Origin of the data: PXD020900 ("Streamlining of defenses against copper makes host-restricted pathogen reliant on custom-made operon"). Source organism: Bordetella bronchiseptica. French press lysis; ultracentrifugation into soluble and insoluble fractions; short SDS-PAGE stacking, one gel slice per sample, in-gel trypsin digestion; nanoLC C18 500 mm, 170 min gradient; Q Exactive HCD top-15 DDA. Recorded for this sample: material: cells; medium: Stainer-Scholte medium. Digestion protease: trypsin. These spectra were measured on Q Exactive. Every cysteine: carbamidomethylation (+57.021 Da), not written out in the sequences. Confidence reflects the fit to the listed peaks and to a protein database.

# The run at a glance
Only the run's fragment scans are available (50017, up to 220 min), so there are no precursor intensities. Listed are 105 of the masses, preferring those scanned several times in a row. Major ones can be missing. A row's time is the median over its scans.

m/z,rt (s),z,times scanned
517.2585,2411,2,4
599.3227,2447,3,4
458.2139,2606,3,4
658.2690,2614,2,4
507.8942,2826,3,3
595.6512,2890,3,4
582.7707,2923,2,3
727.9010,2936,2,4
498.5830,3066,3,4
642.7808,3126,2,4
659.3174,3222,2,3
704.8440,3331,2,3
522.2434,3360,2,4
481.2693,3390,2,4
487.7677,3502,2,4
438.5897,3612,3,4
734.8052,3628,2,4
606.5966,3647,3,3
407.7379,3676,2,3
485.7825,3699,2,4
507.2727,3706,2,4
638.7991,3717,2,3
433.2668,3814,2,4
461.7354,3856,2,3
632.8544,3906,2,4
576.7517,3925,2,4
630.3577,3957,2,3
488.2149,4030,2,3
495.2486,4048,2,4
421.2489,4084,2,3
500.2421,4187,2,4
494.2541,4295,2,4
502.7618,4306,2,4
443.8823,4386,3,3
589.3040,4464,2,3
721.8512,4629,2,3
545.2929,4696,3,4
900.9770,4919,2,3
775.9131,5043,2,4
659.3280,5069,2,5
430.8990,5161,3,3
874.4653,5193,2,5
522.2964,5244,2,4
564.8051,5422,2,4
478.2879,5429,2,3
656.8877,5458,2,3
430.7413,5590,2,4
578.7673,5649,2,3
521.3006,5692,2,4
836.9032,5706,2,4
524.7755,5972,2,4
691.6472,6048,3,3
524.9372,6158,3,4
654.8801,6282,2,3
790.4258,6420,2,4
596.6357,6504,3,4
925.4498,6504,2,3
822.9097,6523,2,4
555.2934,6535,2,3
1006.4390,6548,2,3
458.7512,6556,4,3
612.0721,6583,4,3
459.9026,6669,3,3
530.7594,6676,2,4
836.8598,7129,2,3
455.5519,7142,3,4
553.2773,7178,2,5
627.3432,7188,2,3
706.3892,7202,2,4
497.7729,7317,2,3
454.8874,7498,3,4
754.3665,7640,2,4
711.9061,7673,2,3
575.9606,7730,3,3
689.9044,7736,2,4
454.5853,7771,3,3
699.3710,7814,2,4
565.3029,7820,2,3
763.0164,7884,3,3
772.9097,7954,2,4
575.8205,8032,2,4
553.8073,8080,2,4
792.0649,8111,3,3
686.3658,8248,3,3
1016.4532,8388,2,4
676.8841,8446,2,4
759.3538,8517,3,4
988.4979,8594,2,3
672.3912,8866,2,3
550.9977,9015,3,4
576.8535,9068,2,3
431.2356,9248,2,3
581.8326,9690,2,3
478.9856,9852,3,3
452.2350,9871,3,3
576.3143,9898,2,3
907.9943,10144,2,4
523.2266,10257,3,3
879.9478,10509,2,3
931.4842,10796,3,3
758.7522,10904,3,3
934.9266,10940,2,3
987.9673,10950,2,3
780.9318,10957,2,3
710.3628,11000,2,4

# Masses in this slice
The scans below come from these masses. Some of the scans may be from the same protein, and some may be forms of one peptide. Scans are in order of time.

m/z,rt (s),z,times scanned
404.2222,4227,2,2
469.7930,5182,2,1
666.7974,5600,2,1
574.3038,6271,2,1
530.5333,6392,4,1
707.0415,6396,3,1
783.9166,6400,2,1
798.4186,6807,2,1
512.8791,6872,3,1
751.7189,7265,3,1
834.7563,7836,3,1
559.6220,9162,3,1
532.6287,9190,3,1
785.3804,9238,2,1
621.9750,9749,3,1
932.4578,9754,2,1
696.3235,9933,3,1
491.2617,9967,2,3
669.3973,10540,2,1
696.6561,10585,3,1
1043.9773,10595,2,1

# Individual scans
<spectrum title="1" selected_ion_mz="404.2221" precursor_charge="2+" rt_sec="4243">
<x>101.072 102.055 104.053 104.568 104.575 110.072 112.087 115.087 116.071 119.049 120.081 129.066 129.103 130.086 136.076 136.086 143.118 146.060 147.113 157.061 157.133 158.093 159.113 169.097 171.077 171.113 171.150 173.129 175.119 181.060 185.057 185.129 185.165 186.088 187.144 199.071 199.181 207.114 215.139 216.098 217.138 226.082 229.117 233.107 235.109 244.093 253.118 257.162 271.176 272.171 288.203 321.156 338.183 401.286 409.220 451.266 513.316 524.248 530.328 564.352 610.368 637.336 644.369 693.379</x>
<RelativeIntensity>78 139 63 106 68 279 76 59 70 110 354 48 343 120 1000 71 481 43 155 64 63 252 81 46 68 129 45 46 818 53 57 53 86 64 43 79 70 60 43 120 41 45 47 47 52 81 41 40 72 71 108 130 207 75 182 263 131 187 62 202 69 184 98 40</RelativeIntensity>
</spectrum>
Putative peptide: AVIDAYR
Est. probability: 0.85
Alternative assignments: none close
Peak labels:
112.09: imm. R-NH3
136.08: imm. Y
143.12: a2
158.09: y1-NH3
171.11: b2
175.12: y1
207.11: int. AY-CO
229.12: int. ID
235.11: int. AY
321.16: y2-NH3
338.18: y2
409.22: y3
524.25: y4
637.34: y5

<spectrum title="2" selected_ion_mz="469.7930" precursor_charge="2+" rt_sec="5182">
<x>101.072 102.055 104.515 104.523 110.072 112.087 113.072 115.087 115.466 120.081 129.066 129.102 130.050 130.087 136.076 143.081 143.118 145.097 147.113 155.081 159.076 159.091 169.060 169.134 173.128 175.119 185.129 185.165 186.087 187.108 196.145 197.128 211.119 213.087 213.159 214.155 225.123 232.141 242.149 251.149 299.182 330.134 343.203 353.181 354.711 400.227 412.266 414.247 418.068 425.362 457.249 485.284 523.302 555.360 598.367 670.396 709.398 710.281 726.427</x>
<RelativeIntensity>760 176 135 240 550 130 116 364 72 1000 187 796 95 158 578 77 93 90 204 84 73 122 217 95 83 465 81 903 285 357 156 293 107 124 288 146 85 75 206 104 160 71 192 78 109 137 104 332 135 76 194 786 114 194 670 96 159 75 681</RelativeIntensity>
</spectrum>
Putative peptide: VIQIAARPA
Est. probability: 0.99
Alternative assignments: none close
Peak labels:
101.07: imm. Q
112.09: imm. R-NH3
185.17: a2
187.11: y2
213.16: b2
299.18: int. AAR
343.20: y3
412.27: int. IAAR
414.25: y4
485.28: y5
598.37: y6
709.40: y7-NH3
726.43: y7

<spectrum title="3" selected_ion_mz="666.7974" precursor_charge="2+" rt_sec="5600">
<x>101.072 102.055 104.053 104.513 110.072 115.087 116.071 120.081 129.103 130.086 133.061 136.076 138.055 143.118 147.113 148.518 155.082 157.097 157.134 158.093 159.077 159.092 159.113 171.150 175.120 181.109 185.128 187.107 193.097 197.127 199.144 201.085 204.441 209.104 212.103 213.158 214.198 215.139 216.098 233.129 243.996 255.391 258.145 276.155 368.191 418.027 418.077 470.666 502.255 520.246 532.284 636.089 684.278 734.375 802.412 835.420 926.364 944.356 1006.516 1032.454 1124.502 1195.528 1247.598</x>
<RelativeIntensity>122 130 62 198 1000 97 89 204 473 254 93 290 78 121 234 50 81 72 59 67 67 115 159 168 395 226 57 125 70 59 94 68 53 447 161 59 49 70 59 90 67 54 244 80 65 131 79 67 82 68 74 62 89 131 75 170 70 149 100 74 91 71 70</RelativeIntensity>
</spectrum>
Putative peptide: HASSDWMEIEK
Est. probability: 0.99
Alternative assignments: none close
Peak labels:
102.06: imm. E
104.05: imm. M
110.07: imm. H
129.10: y1-H2O
130.09: y1-NH3
147.11: y1
159.09: imm. W
181.11: a2
209.10: b2
258.15: y2-H2O
276.16: y2
684.28: b6
944.36: b8
1124.50: y9
1195.53: y10

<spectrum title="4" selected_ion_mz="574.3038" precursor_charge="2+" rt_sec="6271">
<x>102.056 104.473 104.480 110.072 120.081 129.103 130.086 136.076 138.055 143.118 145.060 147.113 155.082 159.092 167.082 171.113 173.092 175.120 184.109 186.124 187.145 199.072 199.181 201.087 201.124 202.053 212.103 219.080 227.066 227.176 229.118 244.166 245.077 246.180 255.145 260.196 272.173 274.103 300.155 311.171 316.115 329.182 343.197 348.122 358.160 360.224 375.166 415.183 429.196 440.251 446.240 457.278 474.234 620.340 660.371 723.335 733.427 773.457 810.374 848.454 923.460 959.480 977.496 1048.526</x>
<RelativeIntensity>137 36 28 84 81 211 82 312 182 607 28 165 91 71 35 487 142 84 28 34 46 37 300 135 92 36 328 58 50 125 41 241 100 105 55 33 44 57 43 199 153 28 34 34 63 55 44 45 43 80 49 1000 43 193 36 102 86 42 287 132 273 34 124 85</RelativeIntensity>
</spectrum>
Putative peptide: VAEDLYPNVK
Est. probability: 0.99
Alternative assignments: none close
Peak labels:
102.06: imm. E
129.10: y1-H2O
130.09: y1-NH3
136.08: imm. Y
143.12: a2
147.11: y1
171.11: b2
173.09: int. AE-CO
184.11: int. PN-CO
201.09: int. AE
201.12: int. DL-CO
212.10: int. PN
227.07: int. ED-H2O
229.12: int. DL
245.08: int. ED
246.18: y2
300.16: b3
311.17: int. PNV
316.12: int. AED
343.20: y3-NH3
358.16: int. EDL
360.22: y3
375.17: int. YPN
415.18: b4
429.20: int. AEDL
440.25: y4-NH3
457.28: y4
474.23: int. YPNV
620.34: y5
733.43: y6
848.45: y7
959.48: y8-H2O
977.50: y8
1048.53: y9

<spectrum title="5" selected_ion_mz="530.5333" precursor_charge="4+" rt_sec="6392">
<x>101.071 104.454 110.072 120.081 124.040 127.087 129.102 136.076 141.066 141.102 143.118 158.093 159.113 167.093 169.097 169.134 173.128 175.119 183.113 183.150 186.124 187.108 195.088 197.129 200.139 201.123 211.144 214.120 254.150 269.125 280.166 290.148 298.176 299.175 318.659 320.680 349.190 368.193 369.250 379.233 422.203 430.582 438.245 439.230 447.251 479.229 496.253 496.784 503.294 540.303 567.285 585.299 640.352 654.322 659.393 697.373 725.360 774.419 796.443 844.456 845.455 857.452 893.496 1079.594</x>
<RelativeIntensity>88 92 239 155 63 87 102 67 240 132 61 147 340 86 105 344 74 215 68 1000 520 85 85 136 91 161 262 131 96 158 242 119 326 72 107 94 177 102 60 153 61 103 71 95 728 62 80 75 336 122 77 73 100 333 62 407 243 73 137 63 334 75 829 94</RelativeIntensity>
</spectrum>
Putative peptide: TGKEMRPNNVVSFLSQRR
Est. probability: 0.60
Alternative assignments: none close
Peak labels:
101.07: imm. Q
120.08: imm. F
141.07: b2-H2O
158.09: y1-NH3
175.12: y1
438.25: y7-H2O++
447.25: y7++
496.78: y8++
659.39: y5
893.50: y7

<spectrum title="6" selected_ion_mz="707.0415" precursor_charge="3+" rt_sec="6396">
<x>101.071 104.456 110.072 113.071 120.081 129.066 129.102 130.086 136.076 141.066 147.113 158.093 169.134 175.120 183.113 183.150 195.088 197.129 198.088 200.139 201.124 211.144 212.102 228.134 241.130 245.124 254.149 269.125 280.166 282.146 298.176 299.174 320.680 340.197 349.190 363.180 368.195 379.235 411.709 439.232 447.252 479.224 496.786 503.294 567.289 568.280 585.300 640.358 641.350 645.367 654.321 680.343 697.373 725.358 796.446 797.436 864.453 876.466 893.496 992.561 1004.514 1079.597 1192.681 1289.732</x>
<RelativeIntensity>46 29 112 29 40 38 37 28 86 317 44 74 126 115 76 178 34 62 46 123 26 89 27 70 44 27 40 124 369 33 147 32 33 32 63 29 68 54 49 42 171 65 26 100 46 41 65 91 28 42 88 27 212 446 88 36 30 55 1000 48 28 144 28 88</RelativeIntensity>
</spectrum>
Putative peptide: TGKEMRPNNVVSFLSQRR
Est. probability: 0.45
Alternative assignments: none close
Peak labels:
101.07: imm. Q
120.08: imm. F
141.07: b2-H2O
158.09: y1-NH3
175.12: y1
447.25: y7++
496.79: y8++
876.47: y7-NH3
893.50: y7
992.56: y8

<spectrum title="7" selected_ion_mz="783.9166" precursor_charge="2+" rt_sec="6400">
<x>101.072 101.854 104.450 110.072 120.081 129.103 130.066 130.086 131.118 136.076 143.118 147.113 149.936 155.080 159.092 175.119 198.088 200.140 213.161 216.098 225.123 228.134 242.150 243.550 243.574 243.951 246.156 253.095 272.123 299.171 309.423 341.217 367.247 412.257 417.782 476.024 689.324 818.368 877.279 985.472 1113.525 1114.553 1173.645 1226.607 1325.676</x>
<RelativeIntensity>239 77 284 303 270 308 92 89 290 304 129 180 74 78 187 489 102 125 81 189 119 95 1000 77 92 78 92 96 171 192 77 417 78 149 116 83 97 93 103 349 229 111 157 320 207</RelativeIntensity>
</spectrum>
Putative peptide: LQVLQAETGLSHDR
Est. probability: 0.90
Alternative assignments: none close
Peak labels:
101.07: imm. Q
110.07: imm. H
175.12: y1
200.14: int. QV-CO
213.16: int. VL
225.12: b2-NH3
228.13: int. QV
242.15: b2
341.22: b3
412.26: int. VLQA
985.47: y9
1113.53: y10
1226.61: y11
1325.68: y12

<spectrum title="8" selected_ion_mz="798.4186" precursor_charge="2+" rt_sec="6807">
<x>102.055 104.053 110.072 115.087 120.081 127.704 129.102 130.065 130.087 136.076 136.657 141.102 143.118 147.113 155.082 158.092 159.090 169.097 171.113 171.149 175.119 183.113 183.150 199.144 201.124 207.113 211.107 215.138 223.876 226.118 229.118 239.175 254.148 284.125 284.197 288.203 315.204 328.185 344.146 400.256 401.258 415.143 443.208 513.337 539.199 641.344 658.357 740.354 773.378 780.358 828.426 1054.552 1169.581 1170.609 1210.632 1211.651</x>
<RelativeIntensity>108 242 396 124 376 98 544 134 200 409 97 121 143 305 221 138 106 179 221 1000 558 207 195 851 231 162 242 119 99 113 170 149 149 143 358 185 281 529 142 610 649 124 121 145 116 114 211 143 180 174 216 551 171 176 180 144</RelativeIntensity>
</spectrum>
Putative peptide: VVEVDPAIDQGSAPAK
Est. probability: 0.99
Alternative assignments: none close
Peak labels:
102.06: imm. E
129.10: y1-H2O
130.09: y1-NH3
147.11: y1
171.15: a2
199.14: b2
201.12: y2-NH3
284.13: int. DPA
315.20: y3
328.19: b3
344.15: int. EVD
658.36: y7
773.38: y8
1054.55: y11
1169.58: y12

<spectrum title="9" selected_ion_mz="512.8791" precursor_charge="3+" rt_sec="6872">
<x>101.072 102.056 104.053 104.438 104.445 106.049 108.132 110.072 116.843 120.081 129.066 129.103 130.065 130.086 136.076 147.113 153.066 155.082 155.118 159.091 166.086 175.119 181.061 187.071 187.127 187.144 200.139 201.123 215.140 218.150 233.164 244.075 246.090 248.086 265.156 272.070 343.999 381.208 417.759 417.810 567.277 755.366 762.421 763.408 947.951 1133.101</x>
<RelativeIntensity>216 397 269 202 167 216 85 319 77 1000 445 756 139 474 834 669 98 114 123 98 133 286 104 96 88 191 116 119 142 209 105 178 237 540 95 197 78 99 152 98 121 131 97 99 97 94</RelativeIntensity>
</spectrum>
Putative peptide: no confident match

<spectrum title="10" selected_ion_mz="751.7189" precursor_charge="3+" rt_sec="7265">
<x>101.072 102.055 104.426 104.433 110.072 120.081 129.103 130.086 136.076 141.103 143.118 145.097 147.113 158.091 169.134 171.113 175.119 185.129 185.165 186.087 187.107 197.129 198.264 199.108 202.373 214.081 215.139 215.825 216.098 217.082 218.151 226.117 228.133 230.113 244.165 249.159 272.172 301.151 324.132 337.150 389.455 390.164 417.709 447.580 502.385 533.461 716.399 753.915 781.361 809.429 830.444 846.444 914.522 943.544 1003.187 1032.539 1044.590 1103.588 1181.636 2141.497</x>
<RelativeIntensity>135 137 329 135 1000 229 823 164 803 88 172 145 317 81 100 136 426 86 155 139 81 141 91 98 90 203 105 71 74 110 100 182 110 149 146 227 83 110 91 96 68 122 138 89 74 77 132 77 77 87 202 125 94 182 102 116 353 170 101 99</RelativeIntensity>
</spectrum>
Putative peptide: unidentified

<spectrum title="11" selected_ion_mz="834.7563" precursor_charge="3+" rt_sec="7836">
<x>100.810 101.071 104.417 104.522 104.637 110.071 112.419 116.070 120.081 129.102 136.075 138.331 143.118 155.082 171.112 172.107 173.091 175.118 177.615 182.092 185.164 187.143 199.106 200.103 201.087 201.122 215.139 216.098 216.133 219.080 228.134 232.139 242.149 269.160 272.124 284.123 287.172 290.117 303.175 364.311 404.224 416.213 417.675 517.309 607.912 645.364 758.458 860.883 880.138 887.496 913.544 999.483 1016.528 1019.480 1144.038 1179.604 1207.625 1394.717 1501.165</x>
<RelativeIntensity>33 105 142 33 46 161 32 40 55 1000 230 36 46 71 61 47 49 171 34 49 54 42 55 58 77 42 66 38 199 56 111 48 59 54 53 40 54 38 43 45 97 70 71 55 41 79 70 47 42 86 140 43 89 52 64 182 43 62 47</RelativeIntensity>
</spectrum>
Putative peptide: unidentified

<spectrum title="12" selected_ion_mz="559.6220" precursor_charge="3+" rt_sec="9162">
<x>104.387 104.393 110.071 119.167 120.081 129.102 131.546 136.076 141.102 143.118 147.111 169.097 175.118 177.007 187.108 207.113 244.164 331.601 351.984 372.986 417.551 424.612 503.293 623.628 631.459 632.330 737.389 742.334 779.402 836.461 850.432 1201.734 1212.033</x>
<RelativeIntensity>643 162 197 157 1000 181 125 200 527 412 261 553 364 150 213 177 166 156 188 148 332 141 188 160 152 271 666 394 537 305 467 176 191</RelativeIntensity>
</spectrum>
Putative peptide: EMRPNNVVSFLSQR
Est. probability: 0.90
Alternative assignments: none close
Peak labels:
120.08: imm. F
175.12: y1
503.29: y4
737.39: y6
742.33: b6
836.46: y7

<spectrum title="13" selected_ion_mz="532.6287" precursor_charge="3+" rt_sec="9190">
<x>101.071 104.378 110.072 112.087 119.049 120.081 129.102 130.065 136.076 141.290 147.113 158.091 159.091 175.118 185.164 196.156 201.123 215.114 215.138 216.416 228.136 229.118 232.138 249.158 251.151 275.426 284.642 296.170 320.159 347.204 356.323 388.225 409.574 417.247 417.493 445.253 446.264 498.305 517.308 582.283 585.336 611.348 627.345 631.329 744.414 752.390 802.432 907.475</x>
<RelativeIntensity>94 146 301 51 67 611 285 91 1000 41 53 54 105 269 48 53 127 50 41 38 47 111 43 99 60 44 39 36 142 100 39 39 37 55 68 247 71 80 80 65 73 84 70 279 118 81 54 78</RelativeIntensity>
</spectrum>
Putative peptide: LHTETLGVLDAVATR
Est. probability: 0.90
Alternative assignments: none close
Peak labels:
110.07: imm. H
112.09: imm. R-NH3
158.09: y1-NH3
175.12: y1
251.15: b2
347.20: y3
446.26: y4
517.31: y5
582.28: b5
752.39: b7
Likely co-fragmented peptide: GVYLWGGVGR (2+), giving y2 232.14, b3 320.16, y5 445.25, y6 631.33, y7 744.41, y8 907.48

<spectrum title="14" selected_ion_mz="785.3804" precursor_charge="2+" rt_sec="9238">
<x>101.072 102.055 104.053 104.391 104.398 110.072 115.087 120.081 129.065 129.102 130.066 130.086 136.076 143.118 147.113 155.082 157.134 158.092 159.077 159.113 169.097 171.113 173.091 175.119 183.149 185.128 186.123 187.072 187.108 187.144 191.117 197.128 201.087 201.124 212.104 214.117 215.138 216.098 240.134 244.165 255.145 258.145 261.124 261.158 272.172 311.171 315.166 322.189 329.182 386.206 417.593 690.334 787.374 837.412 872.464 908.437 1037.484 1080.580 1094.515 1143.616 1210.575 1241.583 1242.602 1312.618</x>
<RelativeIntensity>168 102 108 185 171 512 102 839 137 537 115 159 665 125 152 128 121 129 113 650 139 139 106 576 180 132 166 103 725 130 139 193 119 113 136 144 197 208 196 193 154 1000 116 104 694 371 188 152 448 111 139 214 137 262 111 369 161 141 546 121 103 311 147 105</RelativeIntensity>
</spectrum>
Putative peptide: SVAAFGEAFTTSEPR
Est. probability: 0.99
Alternative assignments: none close
Peak labels:
102.06: imm. E
120.08: imm. F
143.12: int. VA-CO
158.09: y1-NH3
159.08: int. GE-CO
159.11: a2
169.10: b2-H2O
171.11: int. VA
173.09: int. EA-CO
175.12: y1
187.07: int. GE
187.11: b2
201.09: int. EA
240.13: b3-H2O
255.15: y2-NH3
258.15: b3
272.17: y2
311.17: b4-H2O
329.18: b4
837.41: y7
1037.48: y9
1094.52: y10
1241.58: y11
1312.62: y12

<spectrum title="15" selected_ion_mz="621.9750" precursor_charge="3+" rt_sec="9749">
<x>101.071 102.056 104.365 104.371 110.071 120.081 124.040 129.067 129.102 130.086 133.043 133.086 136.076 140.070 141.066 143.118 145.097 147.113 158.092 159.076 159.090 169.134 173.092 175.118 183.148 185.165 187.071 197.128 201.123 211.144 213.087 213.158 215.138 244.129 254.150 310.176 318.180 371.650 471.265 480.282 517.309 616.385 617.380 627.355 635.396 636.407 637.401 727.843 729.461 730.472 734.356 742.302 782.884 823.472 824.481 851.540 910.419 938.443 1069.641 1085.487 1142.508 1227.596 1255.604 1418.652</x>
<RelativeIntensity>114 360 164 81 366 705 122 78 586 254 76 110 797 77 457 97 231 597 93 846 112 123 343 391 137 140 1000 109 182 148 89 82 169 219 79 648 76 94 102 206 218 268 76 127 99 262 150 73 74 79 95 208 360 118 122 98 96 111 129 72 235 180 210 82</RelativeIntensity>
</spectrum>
Putative peptide: GELPDEERDPVFGLYK
Est. probability: 0.99
Alternative assignments: none close
Peak labels:
102.06: imm. E
120.08: imm. F
129.10: y1-H2O
130.09: y1-NH3
136.08: imm. Y
147.11: y1
159.08: a2
169.13: int. PV-CO
183.15: int. LP-CO
187.07: b2
197.13: int. PV
211.14: int. LP
213.09: int. PD
310.18: y2
318.18: int. FGL
480.28: y4
627.36: y5
734.36: y12++
742.30: int. PDEERD
782.88: y13++
823.47: y7
824.48: y7 iso1

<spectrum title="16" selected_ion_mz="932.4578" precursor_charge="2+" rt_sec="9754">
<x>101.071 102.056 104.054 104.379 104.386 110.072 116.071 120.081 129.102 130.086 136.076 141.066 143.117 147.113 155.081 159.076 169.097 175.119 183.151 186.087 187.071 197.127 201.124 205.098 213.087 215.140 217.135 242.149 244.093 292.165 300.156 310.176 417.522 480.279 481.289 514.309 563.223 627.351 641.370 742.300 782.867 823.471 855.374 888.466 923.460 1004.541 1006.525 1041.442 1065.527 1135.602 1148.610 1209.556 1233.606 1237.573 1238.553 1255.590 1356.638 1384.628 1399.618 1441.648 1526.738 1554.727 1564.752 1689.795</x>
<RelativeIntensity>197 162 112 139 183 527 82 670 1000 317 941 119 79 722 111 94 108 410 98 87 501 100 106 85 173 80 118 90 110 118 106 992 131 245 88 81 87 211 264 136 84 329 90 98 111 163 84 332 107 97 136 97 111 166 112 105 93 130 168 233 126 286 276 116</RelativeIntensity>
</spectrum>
Same neutral mass as scan 15, in a different charge state and at about the same time. The peaks in common include that scan's b2, y1, y2, y4, y5 and y7.
Putative peptide: GELPDEERDPVFGLYK
Est. probability: 0.99
Alternative assignments: none close
Peak labels:
102.06: imm. E
120.08: imm. F
129.10: y1-H2O
130.09: y1-NH3
136.08: imm. Y
147.11: y1
159.08: a2
187.07: b2
197.13: int. PV
205.10: int. FG
213.09: int. PD
292.17: y2-H2O
300.16: b3
310.18: y2
480.28: y4
627.35: y5
742.30: int. PDEERD
823.47: y7
923.46: prec-H2O++
1041.44: b9
1237.57: b11
1356.64: a12
1384.63: b12
1441.65: b13
1526.74: a14
1554.73: b14
1564.75: y13

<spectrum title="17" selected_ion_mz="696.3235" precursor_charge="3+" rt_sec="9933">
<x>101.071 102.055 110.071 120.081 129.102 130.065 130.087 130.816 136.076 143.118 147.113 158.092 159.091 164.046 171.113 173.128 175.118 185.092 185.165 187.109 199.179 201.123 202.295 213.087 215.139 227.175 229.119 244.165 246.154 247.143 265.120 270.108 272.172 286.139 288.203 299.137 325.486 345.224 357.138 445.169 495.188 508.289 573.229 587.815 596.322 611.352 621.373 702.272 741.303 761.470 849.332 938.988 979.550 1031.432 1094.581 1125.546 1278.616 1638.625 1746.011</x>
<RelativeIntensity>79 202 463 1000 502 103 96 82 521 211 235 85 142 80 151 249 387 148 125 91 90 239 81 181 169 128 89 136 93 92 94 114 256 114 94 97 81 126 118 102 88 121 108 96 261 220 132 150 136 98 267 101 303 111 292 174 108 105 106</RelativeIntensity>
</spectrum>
Putative peptide: RGEDDEFIDGLDNPEIPR
Est. probability: 0.90
Alternative assignments: none close
Peak labels:
102.06: imm. E
120.08: imm. F
158.09: y1-NH3
175.12: y1
272.17: y2
286.14: int. IDG
573.23: b5
611.35: y5
702.27: b6
849.33: b7
1125.55: y10

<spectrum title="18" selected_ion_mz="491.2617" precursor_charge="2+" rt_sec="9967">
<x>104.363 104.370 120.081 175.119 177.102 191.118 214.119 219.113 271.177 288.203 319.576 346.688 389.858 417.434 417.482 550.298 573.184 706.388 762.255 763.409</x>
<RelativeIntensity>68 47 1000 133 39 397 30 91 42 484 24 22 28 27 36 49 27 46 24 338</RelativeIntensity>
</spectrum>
Putative peptide: AFGGVFDIR
Est. probability: 0.99
Alternative assignments: none close
Peak labels:
120.08: imm. F
175.12: y1
191.12: a2
214.12: int. GGV
219.11: b2
271.18: y2-NH3
288.20: y2
550.30: y4
706.39: y6
763.41: y7

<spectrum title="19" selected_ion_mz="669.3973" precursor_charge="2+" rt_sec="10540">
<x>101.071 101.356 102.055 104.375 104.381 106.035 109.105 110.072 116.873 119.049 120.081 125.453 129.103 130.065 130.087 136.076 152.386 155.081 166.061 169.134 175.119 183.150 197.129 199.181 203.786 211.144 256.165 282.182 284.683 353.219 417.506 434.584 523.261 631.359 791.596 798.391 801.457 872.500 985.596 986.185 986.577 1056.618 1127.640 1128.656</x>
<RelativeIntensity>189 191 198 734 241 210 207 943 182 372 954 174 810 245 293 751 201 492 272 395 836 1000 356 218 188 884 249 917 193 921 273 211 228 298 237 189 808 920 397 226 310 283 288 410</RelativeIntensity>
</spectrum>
Putative peptide: PLAAIAGLTAAAAAR
Est. probability: 0.99
Alternative assignments: none close
Peak labels:
175.12: y1
183.15: a2
211.14: b2
256.17: int. LAA
282.18: b3
353.22: b4
631.36: y7
801.46: y9
872.50: y10
1056.62: y12

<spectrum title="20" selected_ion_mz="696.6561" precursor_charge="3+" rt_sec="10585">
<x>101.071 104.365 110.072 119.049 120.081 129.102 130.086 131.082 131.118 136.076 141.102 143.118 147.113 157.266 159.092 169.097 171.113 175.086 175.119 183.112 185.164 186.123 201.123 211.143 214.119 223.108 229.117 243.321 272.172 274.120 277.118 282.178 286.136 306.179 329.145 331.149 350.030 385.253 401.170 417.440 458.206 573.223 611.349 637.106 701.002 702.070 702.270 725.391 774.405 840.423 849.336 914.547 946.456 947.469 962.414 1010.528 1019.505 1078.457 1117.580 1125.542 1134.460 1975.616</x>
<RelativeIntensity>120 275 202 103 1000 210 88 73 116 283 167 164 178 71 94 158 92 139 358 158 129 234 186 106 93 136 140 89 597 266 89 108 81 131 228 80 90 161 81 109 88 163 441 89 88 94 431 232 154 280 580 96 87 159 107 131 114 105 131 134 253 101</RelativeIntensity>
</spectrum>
Putative peptide: RGEDDEFIDGLDNPEIPR isolated at M+1
Est. probability: 0.90
Alternative assignments: none close
Peak labels:
120.08: imm. F
143.12: int. GL-CO
171.11: int. GL
175.12: y1
201.12: int. ID-CO
211.14: int. IP
229.12: int. ID
272.17: y2
277.12: int. EF
306.18: y5++
385.25: y3
458.21: b4
573.22: b5
611.35: y5
702.27: b6
725.39: y6
840.42: y7
849.34: b7
962.41: b8
1010.53: y9
1125.54: y10
1134.46: b10

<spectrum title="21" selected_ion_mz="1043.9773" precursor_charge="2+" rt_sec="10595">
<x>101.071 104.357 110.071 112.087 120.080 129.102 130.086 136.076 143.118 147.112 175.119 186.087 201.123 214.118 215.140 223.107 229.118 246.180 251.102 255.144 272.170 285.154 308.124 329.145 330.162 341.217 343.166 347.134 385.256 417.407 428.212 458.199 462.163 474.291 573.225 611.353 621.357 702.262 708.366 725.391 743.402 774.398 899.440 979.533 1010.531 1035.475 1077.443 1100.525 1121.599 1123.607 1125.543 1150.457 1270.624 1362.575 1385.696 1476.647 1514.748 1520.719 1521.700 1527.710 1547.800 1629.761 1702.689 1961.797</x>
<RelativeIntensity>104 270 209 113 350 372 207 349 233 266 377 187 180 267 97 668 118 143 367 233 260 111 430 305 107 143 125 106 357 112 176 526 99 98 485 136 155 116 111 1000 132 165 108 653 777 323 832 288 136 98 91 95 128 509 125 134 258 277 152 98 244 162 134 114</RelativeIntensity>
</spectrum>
The same neutral mass as scan 17, in a different charge state, but 11 min later. Shared peaks include scan 17's b5, b6, y1, y2, y5 and y10.
Putative peptide: RGEDDEFIDGLDNPEIPR
Est. probability: 0.90
Alternative assignments: none close
Peak labels:
112.09: imm. R-NH3
120.08: imm. F
175.12: y1
201.12: int. ID-CO
229.12: int. ID
255.14: y2-NH3
272.17: y2
343.17: b3
385.26: y3
458.20: b4
573.23: b5
611.35: y5
702.26: b6
708.37: y6-NH3
725.39: y6
1010.53: y9
1035.48: prec-NH3++
1077.44: b9
1125.54: y10
1362.58: b12
1385.70: y12
1476.65: b13
1514.75: y13
1629.76: y14
1702.69: b15

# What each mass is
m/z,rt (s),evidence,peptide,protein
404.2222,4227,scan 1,AVIDAYR,flhC
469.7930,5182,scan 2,VIQIAARPA,cysH
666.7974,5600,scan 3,HASSDWMEIEK,prfC
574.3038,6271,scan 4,VAEDLYPNVK,prfC
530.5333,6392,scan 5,TGKEMRPNNVVSFLSQRR (uncertain),"prfC, if the peptide is right"
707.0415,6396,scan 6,TGKEMRPNNVVSFLSQRR (only a guess),"prfC, if the peptide is right"
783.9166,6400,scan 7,LQVLQAETGLSHDR,flhC
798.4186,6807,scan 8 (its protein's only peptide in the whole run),VVEVDPAIDQGSAPAK,TIGR00366 family protein (A0ABR4RJU2) (rests on one peptide)
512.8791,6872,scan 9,unassigned,-
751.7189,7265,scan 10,unassigned,-
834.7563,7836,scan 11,unassigned,-
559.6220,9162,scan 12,EMRPNNVVSFLSQR,prfC
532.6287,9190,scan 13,LHTETLGVLDAVATR,cysH
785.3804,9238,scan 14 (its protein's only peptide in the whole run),SVAAFGEAFTTSEPR,Enoyl-CoA hydratase/isomerase family protein (A0ABR4RGU0) (rests on one peptide)
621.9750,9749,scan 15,GELPDEERDPVFGLYK,cysH
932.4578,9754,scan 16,GELPDEERDPVFGLYK,cysH
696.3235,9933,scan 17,RGEDDEFIDGLDNPEIPR,prfC
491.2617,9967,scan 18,AFGGVFDIR,prfC
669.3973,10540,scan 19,PLAAIAGLTAAAAAR,cysH
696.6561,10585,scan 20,RGEDDEFIDGLDNPEIPR isolated at M+1,prfC
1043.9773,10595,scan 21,RGEDDEFIDGLDNPEIPR,prfC

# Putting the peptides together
- Scans 1 and 7: 2 peptides of Flagellar transcriptional regulator FlhC (flhC, A0ABR4RG26). These scans cover residues 26-39 and 94-100 of its 186 residues.
- Scans 2, 13, 15, 16 and 19: 4 peptides of Adenosine 5'-phosphosulfate reductase (cysH, A0ABR4R9Q0). These scans cover residues 6-20, 72-86, 155-170 and 242-250 of its 250 residues.
- Scans 3, 4, 12, 17, 18, 20 and 21: 5 peptides of Peptide chain release factor 3 (prfC, Q7WDS1). These scans cover residues 51-61, 175-183, 197-214, 335-348 and 510-519 of its 535 residues. Scans 5 and 6 may belong here too.